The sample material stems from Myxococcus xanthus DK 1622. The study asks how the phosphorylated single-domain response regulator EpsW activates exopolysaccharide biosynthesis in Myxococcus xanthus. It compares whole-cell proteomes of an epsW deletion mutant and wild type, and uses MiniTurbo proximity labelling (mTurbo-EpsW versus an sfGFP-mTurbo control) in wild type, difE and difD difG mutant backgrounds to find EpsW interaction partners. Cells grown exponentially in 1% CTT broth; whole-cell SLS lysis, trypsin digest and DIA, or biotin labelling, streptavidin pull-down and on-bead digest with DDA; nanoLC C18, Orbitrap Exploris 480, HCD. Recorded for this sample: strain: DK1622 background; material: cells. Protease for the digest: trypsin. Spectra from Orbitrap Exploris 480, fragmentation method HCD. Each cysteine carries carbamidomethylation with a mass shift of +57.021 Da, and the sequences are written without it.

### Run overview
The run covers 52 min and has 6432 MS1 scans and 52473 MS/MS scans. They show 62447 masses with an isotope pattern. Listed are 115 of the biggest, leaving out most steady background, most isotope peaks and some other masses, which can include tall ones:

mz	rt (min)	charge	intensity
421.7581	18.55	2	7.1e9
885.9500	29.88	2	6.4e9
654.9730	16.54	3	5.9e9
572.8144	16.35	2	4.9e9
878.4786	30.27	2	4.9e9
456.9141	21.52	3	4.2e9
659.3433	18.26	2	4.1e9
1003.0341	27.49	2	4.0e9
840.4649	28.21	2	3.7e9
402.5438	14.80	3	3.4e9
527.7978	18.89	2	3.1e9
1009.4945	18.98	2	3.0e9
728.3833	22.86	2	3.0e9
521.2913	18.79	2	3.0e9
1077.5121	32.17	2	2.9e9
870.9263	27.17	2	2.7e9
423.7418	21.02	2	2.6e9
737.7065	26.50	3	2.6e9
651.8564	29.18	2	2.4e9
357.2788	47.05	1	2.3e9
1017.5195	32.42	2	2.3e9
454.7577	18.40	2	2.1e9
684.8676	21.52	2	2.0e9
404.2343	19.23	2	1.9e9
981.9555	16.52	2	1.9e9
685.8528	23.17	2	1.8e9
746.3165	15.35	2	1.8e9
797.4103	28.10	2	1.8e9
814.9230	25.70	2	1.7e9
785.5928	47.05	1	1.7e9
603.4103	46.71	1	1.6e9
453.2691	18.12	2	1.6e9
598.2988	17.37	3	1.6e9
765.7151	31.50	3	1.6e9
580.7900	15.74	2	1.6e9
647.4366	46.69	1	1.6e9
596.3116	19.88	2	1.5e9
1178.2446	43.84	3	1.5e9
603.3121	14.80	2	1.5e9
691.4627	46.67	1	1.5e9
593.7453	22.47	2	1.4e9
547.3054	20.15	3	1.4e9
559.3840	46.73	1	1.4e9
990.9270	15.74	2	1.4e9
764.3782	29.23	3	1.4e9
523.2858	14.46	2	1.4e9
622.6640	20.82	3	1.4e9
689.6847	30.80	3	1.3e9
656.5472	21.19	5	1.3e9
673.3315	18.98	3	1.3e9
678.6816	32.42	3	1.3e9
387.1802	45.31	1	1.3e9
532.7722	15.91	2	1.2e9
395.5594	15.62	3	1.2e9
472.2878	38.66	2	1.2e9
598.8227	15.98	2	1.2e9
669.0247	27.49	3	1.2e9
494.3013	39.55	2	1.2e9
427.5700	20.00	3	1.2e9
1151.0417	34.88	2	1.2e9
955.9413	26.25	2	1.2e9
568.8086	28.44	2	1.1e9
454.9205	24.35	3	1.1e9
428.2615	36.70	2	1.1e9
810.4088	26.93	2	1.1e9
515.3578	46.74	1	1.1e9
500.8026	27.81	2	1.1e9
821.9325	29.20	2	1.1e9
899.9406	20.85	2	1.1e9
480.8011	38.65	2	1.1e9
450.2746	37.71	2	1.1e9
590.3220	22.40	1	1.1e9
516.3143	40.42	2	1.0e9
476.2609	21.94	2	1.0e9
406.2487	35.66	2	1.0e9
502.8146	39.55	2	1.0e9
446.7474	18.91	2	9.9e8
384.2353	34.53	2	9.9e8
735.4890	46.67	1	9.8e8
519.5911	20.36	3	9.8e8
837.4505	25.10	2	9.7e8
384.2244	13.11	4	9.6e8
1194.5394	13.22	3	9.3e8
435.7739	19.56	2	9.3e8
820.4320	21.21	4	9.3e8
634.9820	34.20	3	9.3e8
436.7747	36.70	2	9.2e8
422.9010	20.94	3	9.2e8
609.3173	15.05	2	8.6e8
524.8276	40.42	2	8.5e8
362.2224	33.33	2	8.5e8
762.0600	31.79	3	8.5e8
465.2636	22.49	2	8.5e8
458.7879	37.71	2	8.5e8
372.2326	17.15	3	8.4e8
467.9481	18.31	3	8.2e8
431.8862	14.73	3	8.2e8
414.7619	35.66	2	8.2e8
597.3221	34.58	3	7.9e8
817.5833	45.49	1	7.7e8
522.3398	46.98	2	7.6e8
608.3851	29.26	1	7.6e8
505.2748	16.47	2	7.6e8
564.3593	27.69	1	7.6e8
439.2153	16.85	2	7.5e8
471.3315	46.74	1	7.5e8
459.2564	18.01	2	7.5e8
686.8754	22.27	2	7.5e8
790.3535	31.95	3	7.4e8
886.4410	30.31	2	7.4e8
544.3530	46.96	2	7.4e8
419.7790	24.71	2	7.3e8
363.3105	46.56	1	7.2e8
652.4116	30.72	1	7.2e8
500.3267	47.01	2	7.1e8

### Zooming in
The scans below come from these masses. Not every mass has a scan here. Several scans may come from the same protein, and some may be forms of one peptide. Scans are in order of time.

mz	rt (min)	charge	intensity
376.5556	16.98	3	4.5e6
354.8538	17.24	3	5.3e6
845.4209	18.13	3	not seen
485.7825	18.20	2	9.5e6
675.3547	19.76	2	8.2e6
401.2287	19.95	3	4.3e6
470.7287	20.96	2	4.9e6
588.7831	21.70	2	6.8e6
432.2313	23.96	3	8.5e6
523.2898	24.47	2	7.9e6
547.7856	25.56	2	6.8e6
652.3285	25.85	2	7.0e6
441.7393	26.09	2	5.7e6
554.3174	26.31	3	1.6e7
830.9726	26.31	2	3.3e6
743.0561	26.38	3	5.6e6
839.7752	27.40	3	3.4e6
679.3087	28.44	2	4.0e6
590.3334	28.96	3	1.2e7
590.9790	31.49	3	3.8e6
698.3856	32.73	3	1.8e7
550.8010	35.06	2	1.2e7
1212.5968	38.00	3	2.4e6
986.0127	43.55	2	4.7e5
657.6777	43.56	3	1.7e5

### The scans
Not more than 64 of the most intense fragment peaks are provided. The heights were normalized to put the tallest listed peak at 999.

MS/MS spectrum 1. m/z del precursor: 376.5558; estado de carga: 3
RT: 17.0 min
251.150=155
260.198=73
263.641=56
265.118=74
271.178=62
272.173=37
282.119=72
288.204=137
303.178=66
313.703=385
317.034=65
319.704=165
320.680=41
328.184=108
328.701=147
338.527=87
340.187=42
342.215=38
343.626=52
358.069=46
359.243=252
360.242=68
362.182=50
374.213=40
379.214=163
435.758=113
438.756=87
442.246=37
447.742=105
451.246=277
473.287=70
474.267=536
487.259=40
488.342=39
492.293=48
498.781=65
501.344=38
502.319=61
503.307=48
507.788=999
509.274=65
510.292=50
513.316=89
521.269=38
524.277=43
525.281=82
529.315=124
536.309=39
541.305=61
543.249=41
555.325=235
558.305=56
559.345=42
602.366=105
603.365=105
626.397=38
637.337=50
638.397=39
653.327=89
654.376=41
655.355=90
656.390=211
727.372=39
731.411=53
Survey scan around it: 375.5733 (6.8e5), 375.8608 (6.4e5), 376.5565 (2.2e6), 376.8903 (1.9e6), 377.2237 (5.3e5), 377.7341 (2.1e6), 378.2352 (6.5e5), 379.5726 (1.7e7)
Proposed peptide: ILRDGVDALR
Probability correct: 99%
Other candidates: none found
Annotation:
271.178 y2-NH3
288.204 y2
342.215 y3-NH3
359.243 y3
442.246 y8-H2O^2
451.246 y8^2
474.267 y4
498.781 y9-H2O^2
507.788 y9^2
555.325 b5
727.372 y7-H2O

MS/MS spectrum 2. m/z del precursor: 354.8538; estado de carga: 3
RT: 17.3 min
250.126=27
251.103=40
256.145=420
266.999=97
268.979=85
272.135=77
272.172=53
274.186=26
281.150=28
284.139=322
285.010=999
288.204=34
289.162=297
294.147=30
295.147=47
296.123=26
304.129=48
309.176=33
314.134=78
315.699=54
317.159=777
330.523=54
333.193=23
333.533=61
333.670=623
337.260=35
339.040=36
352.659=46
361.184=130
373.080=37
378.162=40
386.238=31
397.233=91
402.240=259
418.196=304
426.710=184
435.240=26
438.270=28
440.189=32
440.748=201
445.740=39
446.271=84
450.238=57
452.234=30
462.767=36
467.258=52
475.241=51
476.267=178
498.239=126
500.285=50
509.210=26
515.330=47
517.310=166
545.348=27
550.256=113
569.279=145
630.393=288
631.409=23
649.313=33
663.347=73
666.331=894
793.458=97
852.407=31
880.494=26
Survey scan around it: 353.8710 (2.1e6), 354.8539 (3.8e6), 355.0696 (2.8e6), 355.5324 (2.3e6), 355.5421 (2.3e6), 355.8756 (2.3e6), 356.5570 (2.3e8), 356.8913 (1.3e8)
Proposed peptide: IPWPAHEGR
Probability correct: 99%
Other candidates: none found
Annotation:
317.159 y8^3
333.670 y6^2
361.184 y3
418.196 y7-NH3^2
426.710 y7^2
475.241 y8^2
476.267 b4-H2O
498.239 y4
569.279 y5
649.313 y6-NH3
666.331 y6
852.407 y7
Looks chimeric with: LASYLDKVR, charge 3, m/z 355.54; its peaks: y2 274.186, y4 517.310, y5 630.393, y6 793.458, y7 880.494

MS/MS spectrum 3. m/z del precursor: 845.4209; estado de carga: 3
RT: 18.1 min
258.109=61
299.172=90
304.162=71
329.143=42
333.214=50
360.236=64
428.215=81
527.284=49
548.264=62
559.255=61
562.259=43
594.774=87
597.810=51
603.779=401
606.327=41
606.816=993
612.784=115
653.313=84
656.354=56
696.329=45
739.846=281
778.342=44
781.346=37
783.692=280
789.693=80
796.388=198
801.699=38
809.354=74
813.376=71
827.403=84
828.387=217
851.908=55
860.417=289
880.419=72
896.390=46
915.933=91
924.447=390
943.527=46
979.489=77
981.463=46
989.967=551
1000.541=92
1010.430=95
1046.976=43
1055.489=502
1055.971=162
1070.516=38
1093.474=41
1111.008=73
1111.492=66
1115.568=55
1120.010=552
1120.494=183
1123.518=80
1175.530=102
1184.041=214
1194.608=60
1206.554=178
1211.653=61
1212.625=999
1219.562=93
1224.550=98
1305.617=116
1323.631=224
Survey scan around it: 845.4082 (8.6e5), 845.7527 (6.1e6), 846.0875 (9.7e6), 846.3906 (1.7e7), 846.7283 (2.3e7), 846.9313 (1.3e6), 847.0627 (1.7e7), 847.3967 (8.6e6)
Proposed peptide: GSAVNHDGASGGLTVPNGPSQQAVVSK
Probability correct: 90%
Other candidates: none found
Annotation:
299.172 int QAV
333.214 y3
548.264 b6-H2O
562.259 b13^2
597.810 y12-NH3^2
603.779 b14-H2O^2
606.327 y12^2
612.784 b14^2
653.313 b15-H2O^2
796.388 b18^2
809.354 b9
896.390 b10
943.527 y9
1000.541 y10
1010.430 b12
1123.518 b13
1194.608 y12-NH3
1206.554 b14-H2O
1211.653 y12
1224.550 b14
1305.617 b15-H2O
1323.631 b15

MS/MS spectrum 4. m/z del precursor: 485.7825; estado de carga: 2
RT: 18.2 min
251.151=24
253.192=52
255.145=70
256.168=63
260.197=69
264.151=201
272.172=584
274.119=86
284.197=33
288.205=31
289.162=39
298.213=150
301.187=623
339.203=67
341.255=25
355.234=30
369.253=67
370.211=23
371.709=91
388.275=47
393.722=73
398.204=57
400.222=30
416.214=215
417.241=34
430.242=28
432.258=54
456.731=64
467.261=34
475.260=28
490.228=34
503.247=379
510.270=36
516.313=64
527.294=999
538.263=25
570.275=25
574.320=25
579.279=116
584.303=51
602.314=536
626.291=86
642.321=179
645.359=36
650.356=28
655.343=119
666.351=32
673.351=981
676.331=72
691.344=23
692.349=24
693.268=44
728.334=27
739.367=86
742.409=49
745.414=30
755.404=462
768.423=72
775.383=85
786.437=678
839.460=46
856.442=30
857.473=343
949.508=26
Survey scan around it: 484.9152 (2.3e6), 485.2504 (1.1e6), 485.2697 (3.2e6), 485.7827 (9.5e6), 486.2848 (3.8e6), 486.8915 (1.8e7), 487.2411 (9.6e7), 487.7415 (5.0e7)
Proposed peptide: IAIAVSN[Deamidated]GPK
Probability correct: 99%
Other candidates: none found
Annotation:
256.168 int AIA
284.197 int IAV
298.213 b3
301.187 y3
341.255 a4
355.234 int AIAV
369.253 b4
393.722 y8^2
398.204 y4-H2O
416.214 y4
503.247 y5
584.303 y6-H2O
602.314 y6
655.343 y7-H2O
673.351 y7
768.423 y8-H2O
786.437 y8
839.460 y9-H2O
857.473 y9

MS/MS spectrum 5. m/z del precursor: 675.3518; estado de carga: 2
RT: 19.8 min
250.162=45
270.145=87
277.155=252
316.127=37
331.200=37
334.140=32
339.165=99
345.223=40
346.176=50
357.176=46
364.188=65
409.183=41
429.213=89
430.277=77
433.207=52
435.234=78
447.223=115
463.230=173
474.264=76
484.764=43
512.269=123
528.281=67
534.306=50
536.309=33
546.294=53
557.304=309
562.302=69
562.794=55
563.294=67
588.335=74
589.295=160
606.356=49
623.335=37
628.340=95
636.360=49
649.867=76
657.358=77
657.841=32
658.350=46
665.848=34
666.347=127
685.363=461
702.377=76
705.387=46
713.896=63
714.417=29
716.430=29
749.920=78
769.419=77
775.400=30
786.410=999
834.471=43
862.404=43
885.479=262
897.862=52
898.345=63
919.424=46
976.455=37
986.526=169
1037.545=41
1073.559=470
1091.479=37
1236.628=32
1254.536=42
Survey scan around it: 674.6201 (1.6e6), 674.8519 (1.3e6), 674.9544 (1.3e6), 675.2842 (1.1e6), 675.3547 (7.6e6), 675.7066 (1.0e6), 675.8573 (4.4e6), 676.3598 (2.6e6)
Proposed peptide: LYSTVTGAPIDGR
Probability correct: 90%
Other candidates: none found
Annotation:
277.155 b2
346.176 b3-H2O
364.188 b3
447.223 b4-H2O
484.764 y10-H2O^2
528.281 y11-H2O^2
546.294 b5-H2O
557.304 y5
628.340 y6
666.347 precursor-H2O^2
685.363 y7
775.400 b8-H2O
786.410 y8
885.479 y9
986.526 y10
1073.559 y11
1236.628 y12

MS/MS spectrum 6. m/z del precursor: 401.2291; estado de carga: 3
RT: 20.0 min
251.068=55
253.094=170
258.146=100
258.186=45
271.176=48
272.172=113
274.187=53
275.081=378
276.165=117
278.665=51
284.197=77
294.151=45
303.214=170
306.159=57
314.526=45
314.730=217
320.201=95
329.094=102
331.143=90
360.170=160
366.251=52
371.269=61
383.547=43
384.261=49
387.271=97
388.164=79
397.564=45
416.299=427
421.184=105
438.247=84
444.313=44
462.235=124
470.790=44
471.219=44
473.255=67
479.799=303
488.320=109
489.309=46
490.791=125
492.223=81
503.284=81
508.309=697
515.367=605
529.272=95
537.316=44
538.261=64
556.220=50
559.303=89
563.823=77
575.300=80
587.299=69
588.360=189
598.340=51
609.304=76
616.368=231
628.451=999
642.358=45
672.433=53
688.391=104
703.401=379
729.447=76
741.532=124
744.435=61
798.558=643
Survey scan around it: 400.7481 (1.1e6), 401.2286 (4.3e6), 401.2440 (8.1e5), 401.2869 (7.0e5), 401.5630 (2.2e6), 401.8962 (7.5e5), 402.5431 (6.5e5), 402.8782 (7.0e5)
Proposed peptide: GEGCGILVLKR
Probability correct: 99%
Other candidates: none found
Annotation:
258.186 y4^2
275.081 int GCG
284.197 int GIL
303.214 y2
314.730 y5^2
320.201 y8^3
331.143 int CGI
371.269 y6^2
388.164 int GCGI
416.299 y3
479.799 y8^2
508.309 y9^2
515.367 y4
556.220 b6-H2O
563.823 y10-H2O^2
628.451 y5
741.532 y6
798.558 y7

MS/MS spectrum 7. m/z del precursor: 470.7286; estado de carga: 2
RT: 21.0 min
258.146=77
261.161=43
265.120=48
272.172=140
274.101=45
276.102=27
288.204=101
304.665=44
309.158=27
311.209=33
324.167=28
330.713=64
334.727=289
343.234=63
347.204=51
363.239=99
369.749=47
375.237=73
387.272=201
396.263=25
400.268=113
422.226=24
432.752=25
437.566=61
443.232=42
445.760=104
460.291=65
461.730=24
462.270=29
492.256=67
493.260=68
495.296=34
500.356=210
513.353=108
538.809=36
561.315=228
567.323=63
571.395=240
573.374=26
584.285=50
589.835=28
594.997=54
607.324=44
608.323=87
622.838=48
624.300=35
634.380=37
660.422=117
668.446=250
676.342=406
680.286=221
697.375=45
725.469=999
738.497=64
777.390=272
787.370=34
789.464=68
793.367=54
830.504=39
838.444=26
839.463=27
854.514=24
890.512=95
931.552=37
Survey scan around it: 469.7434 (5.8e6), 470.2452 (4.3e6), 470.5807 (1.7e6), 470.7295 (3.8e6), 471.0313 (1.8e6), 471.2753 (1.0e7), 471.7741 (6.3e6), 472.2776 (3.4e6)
Proposed peptide: YTDWSLR
Probability correct: 99%
Other candidates: none found
Annotation:
265.120 b2
288.204 y2
375.237 y3
461.730 precursor-H2O^2
561.315 y4
676.342 y5
777.390 y6
Looks chimeric with: M[Oxidation]QGSVTEFLKPR, charge 3, m/z 470.25; its peaks: y2 272.172, b2 276.102, y3 400.268, y4 513.353, y5 660.422, y6 789.464, y7 890.512

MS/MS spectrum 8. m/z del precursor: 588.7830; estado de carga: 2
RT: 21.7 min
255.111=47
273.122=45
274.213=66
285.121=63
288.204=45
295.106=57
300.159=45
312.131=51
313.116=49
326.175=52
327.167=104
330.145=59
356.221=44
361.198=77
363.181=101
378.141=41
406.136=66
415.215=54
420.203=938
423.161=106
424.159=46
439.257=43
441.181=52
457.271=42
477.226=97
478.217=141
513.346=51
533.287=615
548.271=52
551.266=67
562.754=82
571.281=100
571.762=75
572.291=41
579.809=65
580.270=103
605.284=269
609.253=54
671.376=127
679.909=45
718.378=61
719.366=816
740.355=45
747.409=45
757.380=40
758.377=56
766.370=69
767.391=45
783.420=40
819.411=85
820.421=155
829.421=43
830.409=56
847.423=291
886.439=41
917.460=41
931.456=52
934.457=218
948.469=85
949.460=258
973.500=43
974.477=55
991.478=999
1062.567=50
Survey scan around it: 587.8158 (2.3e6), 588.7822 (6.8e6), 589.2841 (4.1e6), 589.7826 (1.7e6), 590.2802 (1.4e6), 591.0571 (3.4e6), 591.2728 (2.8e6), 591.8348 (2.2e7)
Proposed peptide: GQGSQWLGMGR
Probability correct: 99%
Other candidates: none found
Annotation:
255.111 int QGS-H2O
273.122 int QGS
312.131 b4-H2O
313.116 b4-NH3
330.145 b4
363.181 y3
420.203 y4
533.287 y5
551.266 y10-H2O^2
580.270 precursor-NH3^2
719.366 y6
847.423 y7
934.457 y8
991.478 y9

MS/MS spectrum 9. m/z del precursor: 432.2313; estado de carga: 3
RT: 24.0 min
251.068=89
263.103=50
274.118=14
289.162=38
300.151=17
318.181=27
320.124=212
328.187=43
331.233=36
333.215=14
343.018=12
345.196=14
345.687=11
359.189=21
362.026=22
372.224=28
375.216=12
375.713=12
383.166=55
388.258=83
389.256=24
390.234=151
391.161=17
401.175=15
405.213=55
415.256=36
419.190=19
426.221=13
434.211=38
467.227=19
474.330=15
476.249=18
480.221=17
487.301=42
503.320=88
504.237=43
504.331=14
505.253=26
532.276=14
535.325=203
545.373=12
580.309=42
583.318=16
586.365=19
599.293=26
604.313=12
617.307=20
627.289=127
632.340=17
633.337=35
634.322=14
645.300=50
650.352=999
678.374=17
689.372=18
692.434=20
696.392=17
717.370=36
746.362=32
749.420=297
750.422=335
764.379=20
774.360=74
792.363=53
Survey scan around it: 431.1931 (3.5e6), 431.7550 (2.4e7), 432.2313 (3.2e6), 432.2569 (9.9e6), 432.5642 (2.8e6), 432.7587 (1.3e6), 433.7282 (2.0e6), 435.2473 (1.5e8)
Proposed peptide: EDRPFFIGSVK
Probability correct: 99%
Other candidates: none found
Annotation:
333.215 y3
372.224 y4-H2O
383.166 b3-H2O
390.234 y4
401.175 b3
426.221 precursor-H2O^3
480.221 b4-H2O
503.320 y5
583.318 y10^2
617.307 a5
627.289 b5-H2O
645.300 b5
774.360 b6-H2O
792.363 b6

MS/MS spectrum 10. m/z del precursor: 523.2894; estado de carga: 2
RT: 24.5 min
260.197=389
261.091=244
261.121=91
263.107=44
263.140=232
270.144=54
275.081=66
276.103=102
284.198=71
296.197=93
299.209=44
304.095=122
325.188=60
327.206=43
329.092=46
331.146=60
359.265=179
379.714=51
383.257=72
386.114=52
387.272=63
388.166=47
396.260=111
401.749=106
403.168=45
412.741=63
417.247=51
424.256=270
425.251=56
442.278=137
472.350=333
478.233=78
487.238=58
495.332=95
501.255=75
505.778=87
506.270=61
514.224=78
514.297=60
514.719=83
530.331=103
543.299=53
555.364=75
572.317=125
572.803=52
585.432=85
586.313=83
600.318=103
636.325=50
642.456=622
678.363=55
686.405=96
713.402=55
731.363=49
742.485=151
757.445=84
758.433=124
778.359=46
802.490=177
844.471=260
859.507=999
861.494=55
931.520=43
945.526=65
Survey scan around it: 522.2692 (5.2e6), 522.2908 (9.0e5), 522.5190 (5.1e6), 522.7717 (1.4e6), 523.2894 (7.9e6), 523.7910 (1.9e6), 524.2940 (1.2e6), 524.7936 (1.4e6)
Against scan 6, the neutral mass is about 156.10 Da lighter. Moved by the same mass: that scan's y3 to 260.197 (y2 here), y4 to 359.265 (y3 here), y5 to 472.350 (y4 here), y6 to 585.432 (y5 here), y7 to 642.456 (y6 here).
Proposed peptide: GEGCGILVLK
Probability correct: 99%
Other candidates: none found
Annotation:
260.197 y2
275.081 int GCG
284.198 int GIL
331.146 int CGI
359.265 y3
386.114 b4-H2O
388.166 int GCGI
401.749 y7^2
472.350 y4
585.432 y5
642.456 y6
802.490 y7
859.507 y8

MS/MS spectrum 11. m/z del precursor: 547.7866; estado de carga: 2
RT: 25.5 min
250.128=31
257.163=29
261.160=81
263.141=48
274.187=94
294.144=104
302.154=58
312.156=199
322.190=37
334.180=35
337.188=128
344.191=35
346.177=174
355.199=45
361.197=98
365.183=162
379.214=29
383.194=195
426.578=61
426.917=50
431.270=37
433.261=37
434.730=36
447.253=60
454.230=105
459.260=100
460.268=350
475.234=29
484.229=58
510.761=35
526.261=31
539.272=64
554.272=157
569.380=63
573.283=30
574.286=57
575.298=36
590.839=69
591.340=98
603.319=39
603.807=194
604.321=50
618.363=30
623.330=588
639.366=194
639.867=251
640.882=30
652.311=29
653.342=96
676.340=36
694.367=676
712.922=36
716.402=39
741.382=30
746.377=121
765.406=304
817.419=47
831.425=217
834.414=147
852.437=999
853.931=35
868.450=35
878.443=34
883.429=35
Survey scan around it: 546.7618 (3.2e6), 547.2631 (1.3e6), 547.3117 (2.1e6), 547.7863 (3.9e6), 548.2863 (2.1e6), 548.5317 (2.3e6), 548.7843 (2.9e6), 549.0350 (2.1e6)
Proposed peptide: ELSAAYWVR
Probability correct: 99%
Other candidates: none found
Annotation:
257.163 y2-NH3
274.187 y2
312.156 b3-H2O
383.194 b4-H2O
454.230 b5-H2O
460.268 y3
539.272 precursor-NH3^2
623.330 y4
694.367 y5
765.406 y6
852.437 y7

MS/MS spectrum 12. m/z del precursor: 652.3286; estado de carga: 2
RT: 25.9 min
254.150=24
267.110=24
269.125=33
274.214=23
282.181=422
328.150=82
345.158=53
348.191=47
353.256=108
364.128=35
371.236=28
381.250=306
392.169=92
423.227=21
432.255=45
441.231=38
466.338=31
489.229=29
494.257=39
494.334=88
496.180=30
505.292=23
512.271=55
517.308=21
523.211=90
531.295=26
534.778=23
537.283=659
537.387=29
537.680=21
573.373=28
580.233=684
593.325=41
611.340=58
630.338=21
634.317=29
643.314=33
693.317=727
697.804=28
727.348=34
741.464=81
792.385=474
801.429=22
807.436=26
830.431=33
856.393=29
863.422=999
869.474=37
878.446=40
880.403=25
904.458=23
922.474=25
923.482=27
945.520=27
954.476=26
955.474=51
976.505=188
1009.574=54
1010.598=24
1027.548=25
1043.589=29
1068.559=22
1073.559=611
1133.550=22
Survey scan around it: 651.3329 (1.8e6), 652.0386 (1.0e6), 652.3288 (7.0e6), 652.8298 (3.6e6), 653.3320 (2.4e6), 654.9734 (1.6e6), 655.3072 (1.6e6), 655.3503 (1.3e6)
Proposed peptide: TEPIAVIGMGCR
Probability correct: 99%
Other candidates: none found
Annotation:
282.181 int PIA
328.150 b3
381.250 int PIAV
392.169 y3
423.227 b4-H2O
441.231 b4
494.257 b5-H2O
494.334 int PIAVI
512.271 b5
523.211 y4
537.283 y10^2
580.233 y5
593.325 b6-H2O
611.340 b6
693.317 y6
792.385 y7
863.422 y8
976.505 y9
1073.559 y10
Looks chimeric with: KFVAAVQNSPGNPATALLR, charge 3, m/z 652.03; its peaks: y5 573.373, y7 741.464, b9 945.520, y10 1009.574

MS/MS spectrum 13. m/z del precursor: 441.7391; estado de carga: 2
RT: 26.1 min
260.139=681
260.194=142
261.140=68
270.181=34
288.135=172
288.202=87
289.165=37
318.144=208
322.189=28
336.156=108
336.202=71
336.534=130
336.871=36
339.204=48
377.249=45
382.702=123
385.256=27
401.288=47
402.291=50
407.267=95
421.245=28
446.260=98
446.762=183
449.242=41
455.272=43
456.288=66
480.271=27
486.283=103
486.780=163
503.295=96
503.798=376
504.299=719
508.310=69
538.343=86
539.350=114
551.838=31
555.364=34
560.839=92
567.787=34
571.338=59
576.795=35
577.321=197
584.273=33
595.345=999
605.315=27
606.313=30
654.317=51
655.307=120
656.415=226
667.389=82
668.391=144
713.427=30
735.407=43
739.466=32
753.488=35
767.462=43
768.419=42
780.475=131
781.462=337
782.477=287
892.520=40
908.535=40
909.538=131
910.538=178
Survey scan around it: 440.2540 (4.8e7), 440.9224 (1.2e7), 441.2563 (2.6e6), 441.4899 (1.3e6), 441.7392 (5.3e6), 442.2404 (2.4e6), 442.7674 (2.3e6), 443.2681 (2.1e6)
Proposed peptide: TWSTFLK
Probability correct: 90%
Other candidates: none found
Annotation:
260.139 a2
260.194 y2
288.135 b2
318.144 int STF-H2O
336.156 int STF
382.702 y6-NH3^2
407.267 y3
449.242 int STFL
508.310 y4
595.345 y5
Looks chimeric with: AELPQLEHIIR, charge 3, m/z 440.25; its peaks: y2 288.202, y3 401.288, y4 538.343, y5 667.389, y6 780.475, y7 908.535

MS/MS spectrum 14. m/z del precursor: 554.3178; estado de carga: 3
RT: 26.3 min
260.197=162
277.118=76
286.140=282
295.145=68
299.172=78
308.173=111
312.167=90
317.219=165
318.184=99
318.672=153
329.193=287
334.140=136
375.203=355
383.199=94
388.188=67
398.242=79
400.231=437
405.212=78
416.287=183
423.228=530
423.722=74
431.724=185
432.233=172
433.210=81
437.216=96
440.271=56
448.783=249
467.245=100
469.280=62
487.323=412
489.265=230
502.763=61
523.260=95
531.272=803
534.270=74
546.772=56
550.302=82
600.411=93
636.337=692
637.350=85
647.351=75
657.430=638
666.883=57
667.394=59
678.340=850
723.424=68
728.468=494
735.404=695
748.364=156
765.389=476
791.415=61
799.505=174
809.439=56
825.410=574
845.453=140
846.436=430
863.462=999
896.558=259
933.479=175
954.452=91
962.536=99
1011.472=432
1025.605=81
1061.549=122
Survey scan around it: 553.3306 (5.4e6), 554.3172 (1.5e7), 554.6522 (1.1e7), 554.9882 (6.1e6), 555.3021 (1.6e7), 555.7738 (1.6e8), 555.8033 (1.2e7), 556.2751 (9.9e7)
Proposed peptide: TNIGHLEPAAGIAGVIK
Probability correct: 99%
Other candidates: none found
Annotation:
260.197 y2
299.172 int GIAG
308.173 int IGH
383.199 b7^2
416.287 y4
431.724 b8^2
437.216 int GHLE
440.271 y10-NH3^2
448.783 y10^2
467.245 b9^2
487.323 y5
502.763 b10^2
523.260 b5
531.272 b11^2
600.411 y6
657.430 y7
666.883 y14^2
723.424 y15^2
728.468 y8
748.364 b7-NH3
765.389 b7
799.505 y9
896.558 y10
933.479 b9
1025.605 y11
1061.549 b11
Looks chimeric with: FVQVFGDGIK, charge 2, m/z 555.30; its peaks: y3 317.219, b3 375.203, y5 489.265, y6 636.337, y7 735.404, y8 863.462, y9 962.536

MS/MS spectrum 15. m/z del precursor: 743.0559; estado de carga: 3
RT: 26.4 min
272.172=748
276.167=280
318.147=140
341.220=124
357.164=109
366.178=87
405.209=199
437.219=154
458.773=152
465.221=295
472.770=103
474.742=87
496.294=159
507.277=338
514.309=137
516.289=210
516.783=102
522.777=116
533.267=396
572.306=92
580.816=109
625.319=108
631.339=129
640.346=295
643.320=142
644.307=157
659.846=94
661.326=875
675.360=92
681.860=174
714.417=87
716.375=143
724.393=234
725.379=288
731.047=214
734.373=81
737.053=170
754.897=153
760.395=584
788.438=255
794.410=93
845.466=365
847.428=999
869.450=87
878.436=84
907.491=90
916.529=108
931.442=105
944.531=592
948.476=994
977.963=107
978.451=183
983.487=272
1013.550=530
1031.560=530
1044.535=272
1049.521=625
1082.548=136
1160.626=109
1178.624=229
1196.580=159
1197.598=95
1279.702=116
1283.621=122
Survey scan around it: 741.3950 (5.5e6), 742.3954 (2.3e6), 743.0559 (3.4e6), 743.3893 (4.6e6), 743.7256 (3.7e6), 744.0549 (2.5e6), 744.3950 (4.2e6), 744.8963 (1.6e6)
Proposed peptide: AGAGAHPLLGVSFTTSVQQETR
Probability correct: 99%
Other candidates: none found
Annotation:
276.167 y2
405.209 y3
465.221 b6
472.770 b11^2
474.742 y8^2
507.277 b12-H2O^2
516.289 b12^2
533.267 y4
580.816 b13-H2O^2
631.339 b14-H2O^2
640.346 b14^2
643.320 y5-H2O
644.307 y5-NH3
661.326 y5
675.360 b8
681.860 b15-H2O^2
725.379 b16-H2O^2
734.373 b16^2
737.053 precursor-H2O^3
760.395 y6
788.438 b9
845.466 b10
847.428 y7
931.442 y8-NH3
944.531 b11
948.476 y8
1013.550 b12-H2O
1031.560 b12
1049.521 y9
1160.626 b13-H2O
1178.624 b13
1196.580 y10
1283.621 y11

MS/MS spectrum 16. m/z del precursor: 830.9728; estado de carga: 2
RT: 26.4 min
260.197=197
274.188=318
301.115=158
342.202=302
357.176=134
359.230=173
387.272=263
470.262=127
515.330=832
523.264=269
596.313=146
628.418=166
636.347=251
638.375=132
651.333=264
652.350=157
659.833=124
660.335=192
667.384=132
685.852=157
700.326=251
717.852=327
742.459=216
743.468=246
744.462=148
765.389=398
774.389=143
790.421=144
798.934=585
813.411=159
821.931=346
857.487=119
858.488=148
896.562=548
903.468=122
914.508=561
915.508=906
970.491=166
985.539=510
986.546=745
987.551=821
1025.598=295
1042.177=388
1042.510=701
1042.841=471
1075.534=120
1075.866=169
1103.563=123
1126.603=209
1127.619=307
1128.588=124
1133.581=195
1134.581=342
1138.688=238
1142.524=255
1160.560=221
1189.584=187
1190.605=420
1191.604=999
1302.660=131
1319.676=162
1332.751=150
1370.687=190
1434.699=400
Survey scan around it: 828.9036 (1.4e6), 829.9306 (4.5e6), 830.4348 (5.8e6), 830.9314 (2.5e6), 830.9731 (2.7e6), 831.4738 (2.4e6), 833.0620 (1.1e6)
Same neutral mass as scan 14, at another charge and at about the same time. Recurring here: that scan's b5, b7, y2, y10 and y11.
Proposed peptide: TNIGHLEPAAGIAGVIK
Probability correct: 90%
Other candidates: none found
Annotation:
260.197 y2
523.264 b5
636.347 b6
638.375 y13^2
765.389 b7
896.562 y10
1025.598 y11
1138.688 y12
1332.751 y14
Looks chimeric with: LLDQGM[Oxidation]AGDNIGALVR, charge 2, m/z 829.93; its peaks: y2 274.188, b3 342.202, y3 387.272, b4 470.262, y5 515.330, y6 628.418, y7 742.459, y8 857.487, y9 914.508, y10 985.539

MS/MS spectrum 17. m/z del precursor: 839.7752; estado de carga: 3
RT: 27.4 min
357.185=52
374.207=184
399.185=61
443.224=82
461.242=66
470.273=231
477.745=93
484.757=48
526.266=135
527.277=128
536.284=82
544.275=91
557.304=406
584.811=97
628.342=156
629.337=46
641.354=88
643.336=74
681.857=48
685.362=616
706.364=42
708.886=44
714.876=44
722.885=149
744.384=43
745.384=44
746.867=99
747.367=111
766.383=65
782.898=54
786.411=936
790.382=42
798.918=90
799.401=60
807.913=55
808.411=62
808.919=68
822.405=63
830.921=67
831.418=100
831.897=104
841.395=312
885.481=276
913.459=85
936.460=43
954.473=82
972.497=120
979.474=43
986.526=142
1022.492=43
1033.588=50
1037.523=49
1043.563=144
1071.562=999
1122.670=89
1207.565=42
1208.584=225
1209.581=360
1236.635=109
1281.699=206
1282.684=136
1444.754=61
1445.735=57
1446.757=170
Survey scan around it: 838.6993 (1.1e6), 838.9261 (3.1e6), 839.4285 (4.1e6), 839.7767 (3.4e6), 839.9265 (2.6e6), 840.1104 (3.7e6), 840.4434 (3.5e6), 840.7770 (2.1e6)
Compared with scan 5, the neutral mass is about 1167.61 Da heavier. Shared peaks include that scan's y5, y6, y7, y8, y9 and y10. Moved by the same mass: that scan's b2 to 1444.754 (b14 here).
Proposed peptide: MAGIRPTGSTVPLYSTVTGAPIDGR
Probability correct: 90%
Other candidates: none found
Annotation:
374.207 int PLY
443.224 y4-NH3
461.242 int PLYS
477.745 b10-H2O^2
484.757 y10-H2O^2
527.277 b11-H2O^2
536.284 b11^2
557.304 y5
584.811 b12^2
628.342 y6
641.354 b13^2
685.362 y7
714.876 y14-H2O^2
722.885 b14^2
786.411 y8
807.913 b16-H2O^2
808.411 b16-NH3^2
808.919 b16-NH3^2+i
885.481 y9
972.497 b10
986.526 y10
1043.563 a11
1071.562 b11
1281.699 b13
1444.754 b14
1446.757 y14

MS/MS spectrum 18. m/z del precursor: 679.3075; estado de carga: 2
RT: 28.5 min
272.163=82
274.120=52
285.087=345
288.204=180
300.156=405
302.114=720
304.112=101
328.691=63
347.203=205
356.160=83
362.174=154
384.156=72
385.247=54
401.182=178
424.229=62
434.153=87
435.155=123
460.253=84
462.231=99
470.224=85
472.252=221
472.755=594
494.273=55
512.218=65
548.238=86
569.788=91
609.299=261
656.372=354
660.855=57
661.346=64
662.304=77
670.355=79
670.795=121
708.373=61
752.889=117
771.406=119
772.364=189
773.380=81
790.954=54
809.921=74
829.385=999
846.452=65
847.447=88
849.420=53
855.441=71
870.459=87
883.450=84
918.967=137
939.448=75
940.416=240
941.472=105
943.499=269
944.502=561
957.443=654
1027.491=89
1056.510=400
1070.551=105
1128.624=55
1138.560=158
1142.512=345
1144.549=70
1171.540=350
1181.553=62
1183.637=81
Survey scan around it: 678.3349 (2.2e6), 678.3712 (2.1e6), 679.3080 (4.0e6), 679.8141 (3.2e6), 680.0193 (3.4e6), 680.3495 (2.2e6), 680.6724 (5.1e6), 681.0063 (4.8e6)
Proposed peptide: WDVQGYFDATR
Probability correct: 90%
Other candidates: none found
Annotation:
274.120 a2
302.114 b2
347.203 y3
401.182 b3
462.231 y4
470.224 y8-H2O^2
512.218 b4-NH3
609.299 y5
670.795 precursor-NH3^2
772.364 y6
829.385 y7
940.416 y8-NH3
957.443 y8
1056.510 y9
1171.540 y10
Looks chimeric with: TIDGDFDVTAFR, charge 2, m/z 678.83; its peaks: y4 494.273, y6 708.373, y7 855.441, y9 1027.491, y10 1142.512

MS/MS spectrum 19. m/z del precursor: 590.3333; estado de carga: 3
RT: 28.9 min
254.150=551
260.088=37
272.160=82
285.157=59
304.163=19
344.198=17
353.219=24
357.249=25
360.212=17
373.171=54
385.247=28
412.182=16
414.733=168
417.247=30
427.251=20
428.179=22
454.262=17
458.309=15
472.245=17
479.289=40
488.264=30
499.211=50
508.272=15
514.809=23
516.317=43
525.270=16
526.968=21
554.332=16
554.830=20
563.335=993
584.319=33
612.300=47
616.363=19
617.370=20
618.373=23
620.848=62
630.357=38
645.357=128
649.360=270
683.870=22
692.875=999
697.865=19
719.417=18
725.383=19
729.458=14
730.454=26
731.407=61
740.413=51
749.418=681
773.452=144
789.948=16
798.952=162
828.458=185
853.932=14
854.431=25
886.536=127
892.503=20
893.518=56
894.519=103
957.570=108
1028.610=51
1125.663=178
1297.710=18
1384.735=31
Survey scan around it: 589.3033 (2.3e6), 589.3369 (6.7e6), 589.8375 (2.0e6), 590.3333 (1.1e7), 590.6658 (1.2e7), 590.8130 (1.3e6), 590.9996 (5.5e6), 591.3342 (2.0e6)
Proposed peptide: ATVLSGDPAALKEVLER
Probability correct: 99%
Other candidates: none found
Annotation:
254.150 b3-H2O
260.088 int SGD
272.160 b3
304.163 y2
353.219 int PAAL
357.249 a4
373.171 int LSGD
385.247 b4
417.247 y3
454.262 b5-H2O
479.289 y8^2
514.809 y9^2
516.317 y4
554.332 y10-H2O^2
554.830 y10-H2O^2+i
563.335 y10^2
620.848 y11^2
645.357 y5
649.360 y12^2
683.870 y13-H2O^2
692.875 y13^2
740.413 y14-H2O^2
749.418 y14^2
773.452 y6
789.948 y15-H2O^2
798.952 y15^2
886.536 y7
957.570 y8
1028.610 y9
1125.663 y10
1297.710 y12
1384.735 y13
Looks chimeric with: FGFPTGDAVLR, charge 2, m/z 590.31; its peaks: y4 458.309, y6 630.357, y7 731.407, y8 828.458

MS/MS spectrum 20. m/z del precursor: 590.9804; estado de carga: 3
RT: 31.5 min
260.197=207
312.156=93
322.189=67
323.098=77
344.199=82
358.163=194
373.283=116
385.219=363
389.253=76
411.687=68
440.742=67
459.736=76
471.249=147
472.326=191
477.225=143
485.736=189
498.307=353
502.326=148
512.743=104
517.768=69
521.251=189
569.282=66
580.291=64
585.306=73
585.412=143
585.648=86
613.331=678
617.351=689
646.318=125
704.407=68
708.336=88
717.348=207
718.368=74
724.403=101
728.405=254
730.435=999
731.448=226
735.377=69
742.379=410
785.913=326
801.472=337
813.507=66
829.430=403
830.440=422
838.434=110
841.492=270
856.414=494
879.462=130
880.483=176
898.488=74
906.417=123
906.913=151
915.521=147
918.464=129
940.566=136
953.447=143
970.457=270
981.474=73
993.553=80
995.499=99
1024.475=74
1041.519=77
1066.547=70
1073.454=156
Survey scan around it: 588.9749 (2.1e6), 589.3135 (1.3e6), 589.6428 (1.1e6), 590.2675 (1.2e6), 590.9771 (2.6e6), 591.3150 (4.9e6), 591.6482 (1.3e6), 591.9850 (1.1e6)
Proposed peptide: LSDAQRDGDDILALIR
Probability correct: 90%
Other candidates: none found
Annotation:
472.326 y4
585.306 precursor-NH3^3
585.412 y5
728.405 y13^2
742.379 b14^2
785.913 y14^2
813.507 y7
829.430 y15^2
1073.454 b10
Looks chimeric with: KGPIFANIVLADEINR, charge 3, m/z 590.67; its peaks: y5 646.318, y7 830.440, b8 841.492, b9 940.566

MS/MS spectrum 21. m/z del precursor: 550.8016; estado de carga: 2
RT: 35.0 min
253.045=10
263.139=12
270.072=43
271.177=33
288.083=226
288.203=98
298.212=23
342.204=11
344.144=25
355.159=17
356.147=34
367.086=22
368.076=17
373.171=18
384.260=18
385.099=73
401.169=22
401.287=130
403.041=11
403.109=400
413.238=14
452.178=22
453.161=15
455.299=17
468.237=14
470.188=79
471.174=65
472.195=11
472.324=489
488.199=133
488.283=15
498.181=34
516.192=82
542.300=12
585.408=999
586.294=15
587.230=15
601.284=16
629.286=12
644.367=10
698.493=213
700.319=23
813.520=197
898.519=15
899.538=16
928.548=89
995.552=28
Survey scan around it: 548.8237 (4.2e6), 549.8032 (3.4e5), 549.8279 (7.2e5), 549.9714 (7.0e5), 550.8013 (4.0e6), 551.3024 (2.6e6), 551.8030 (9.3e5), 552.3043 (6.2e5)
Compared with scan 20, this peptide measures about 670.33 Da lighter. Recurring here: that scan's y4, y5 and y7.
Proposed peptide: DGDDILALIR
Probability correct: 99%
Other candidates: none found
Annotation:
270.072 b3-H2O
271.177 y2-NH3
288.083 b3
288.203 y2
298.212 int ILA
342.204 int DIL
344.144 int DDI
384.260 y3-NH3
385.099 b4-H2O
401.169 int GDDI
401.287 y3
403.109 b4
413.238 int DILA
455.299 y4-NH3
472.324 y4
488.199 a5
498.181 b5-H2O
516.192 b5
585.408 y5
698.493 y6
700.319 b7
813.520 y7
928.548 y8

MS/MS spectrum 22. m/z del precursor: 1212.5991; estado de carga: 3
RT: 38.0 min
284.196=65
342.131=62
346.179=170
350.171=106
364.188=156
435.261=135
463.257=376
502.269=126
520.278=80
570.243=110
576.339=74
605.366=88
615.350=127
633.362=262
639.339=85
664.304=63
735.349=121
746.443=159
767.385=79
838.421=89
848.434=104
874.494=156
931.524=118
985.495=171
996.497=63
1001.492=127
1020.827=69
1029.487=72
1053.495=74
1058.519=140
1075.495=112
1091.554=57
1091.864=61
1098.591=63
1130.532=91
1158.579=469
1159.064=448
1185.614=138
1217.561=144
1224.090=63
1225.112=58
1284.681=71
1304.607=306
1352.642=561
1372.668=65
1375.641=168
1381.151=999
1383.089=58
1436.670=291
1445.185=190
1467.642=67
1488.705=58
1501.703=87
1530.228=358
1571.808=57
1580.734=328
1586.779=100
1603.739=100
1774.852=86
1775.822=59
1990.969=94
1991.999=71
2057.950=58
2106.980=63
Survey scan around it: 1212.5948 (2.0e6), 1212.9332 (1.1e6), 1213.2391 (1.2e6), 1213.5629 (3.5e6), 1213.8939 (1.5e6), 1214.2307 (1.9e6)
Proposed peptide: ISYVLGLQGPCMPIDTACSSSLVSLHLACESLR selected as M+1
Probability correct: 99%
Other candidates: none found
Annotation:
284.196 int LGL
346.179 b3-H2O
350.171 int SYV
364.188 b3
435.261 a4
463.257 b4
576.339 b5
605.366 a6
615.350 b6-H2O
633.362 b6
664.304 y5
735.349 y6
746.443 b7
848.434 y7
874.494 b8
931.524 b9
985.495 y8
1053.495 y19^2
1098.591 y9
1158.579 y21^2
1185.614 y10
1224.090 y22^2
1284.681 y11
1352.642 y24^2
1381.151 y25^2
1436.670 y26-NH3^2
1445.185 y26^2
1501.703 y27^2
1530.228 y28^2
1571.808 y14
1586.779 y29^2
1990.969 y18

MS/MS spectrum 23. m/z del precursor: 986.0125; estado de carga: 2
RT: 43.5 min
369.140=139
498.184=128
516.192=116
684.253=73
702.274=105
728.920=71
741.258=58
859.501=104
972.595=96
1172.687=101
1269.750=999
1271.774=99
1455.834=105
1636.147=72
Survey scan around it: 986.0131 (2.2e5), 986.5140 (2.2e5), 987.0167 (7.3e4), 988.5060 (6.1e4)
Proposed peptide: EQEEWPSLLASLGALATR
Probability correct: 90%
Other candidates: none found
Annotation:
369.140 b3-H2O
498.184 b4-H2O
516.192 b4
684.253 b5-H2O
702.274 b5
859.501 y9
972.595 y10
1172.687 y12
1269.750 y13
1455.834 y14

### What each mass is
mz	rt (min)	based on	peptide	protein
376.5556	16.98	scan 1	ILRDGVDALR	Polyketide synthase type I (Q1D3S9)
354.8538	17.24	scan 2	IPWPAHEGR	Polyketide synthase type I (Q1D3S9)
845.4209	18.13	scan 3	GSAVNHDGASGGLTVPNGPSQQAVVSK	Polyketide synthase type I (Q1D3S9)
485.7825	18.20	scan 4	IAIAVSN[Deamidated]GPK	Polyketide synthase type I (Q1D3S9)
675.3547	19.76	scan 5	LYSTVTGAPIDGR	Polyketide synthase type I (Q1D3S9)
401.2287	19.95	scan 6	GEGCGILVLKR	Polyketide synthase type I (Q1D3S9)
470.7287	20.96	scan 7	YTDWSLR	Polyketide synthase type I (Q1D3S9)
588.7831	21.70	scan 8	GQGSQWLGMGR	Polyketide synthase type I (Q1D3S9)
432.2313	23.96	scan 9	EDRPFFIGSVK	Polyketide synthase type I (Q1D3S9)
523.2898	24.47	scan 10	GEGCGILVLK	Polyketide synthase type I (Q1D3S9)
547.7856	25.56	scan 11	ELSAAYWVR	Polyketide synthase type I (Q1D3S9)
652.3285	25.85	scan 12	TEPIAVIGMGCR	Polyketide synthase type I (Q1D3S9)
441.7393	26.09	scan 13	TWSTFLK	Polyketide synthase type I (Q1D3S9)
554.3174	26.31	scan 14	TNIGHLEPAAGIAGVIK	Polyketide synthase type I (Q1D3S9)
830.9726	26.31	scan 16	TNIGHLEPAAGIAGVIK	Polyketide synthase type I (Q1D3S9)
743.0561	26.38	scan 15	AGAGAHPLLGVSFTTSVQQETR	Polyketide synthase type I (Q1D3S9)
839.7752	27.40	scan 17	MAGIRPTGSTVPLYSTVTGAPIDGR	Polyketide synthase type I (Q1D3S9)
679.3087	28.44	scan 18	WDVQGYFDATR	Polyketide synthase type I (Q1D3S9)
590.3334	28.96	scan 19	ATVLSGDPAALKEVLER	Polyketide synthase type I (Q1D3S9)
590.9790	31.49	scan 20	LSDAQRDGDDILALIR	Polyketide synthase type I (Q1D3S9)
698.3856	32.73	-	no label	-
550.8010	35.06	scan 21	DGDDILALIR	Polyketide synthase type I (Q1D3S9)
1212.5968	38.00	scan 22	ISYVLGLQGPCMPIDTACSSSLVSLHLACESLR selected as M+1	Polyketide synthase type I (Q1D3S9)
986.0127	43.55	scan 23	EQEEWPSLLASLGALATR	Polyketide synthase type I (Q1D3S9)
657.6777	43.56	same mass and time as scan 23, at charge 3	EQEEWPSLLASLGALATR	Polyketide synthase type I (Q1D3S9)

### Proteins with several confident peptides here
- Scans 1, 2, 3, 4, 5, 6, 7, 8, 9, 10, 11, 12, 13, 14, 15, 16, 17, 18, 19, 20, 21, 22 and 23: 22 peptides of Polyketide synthase type I (MXAN_4526, Q1D3S9). These scans cover residues 35-46, 60-69, 76-86, 192-224, 273-326, 369-396, 433-441, 497-503, 571-581, 604-610, 716-742, 775-808, 866-883 and 929-950 of its 2146 residues.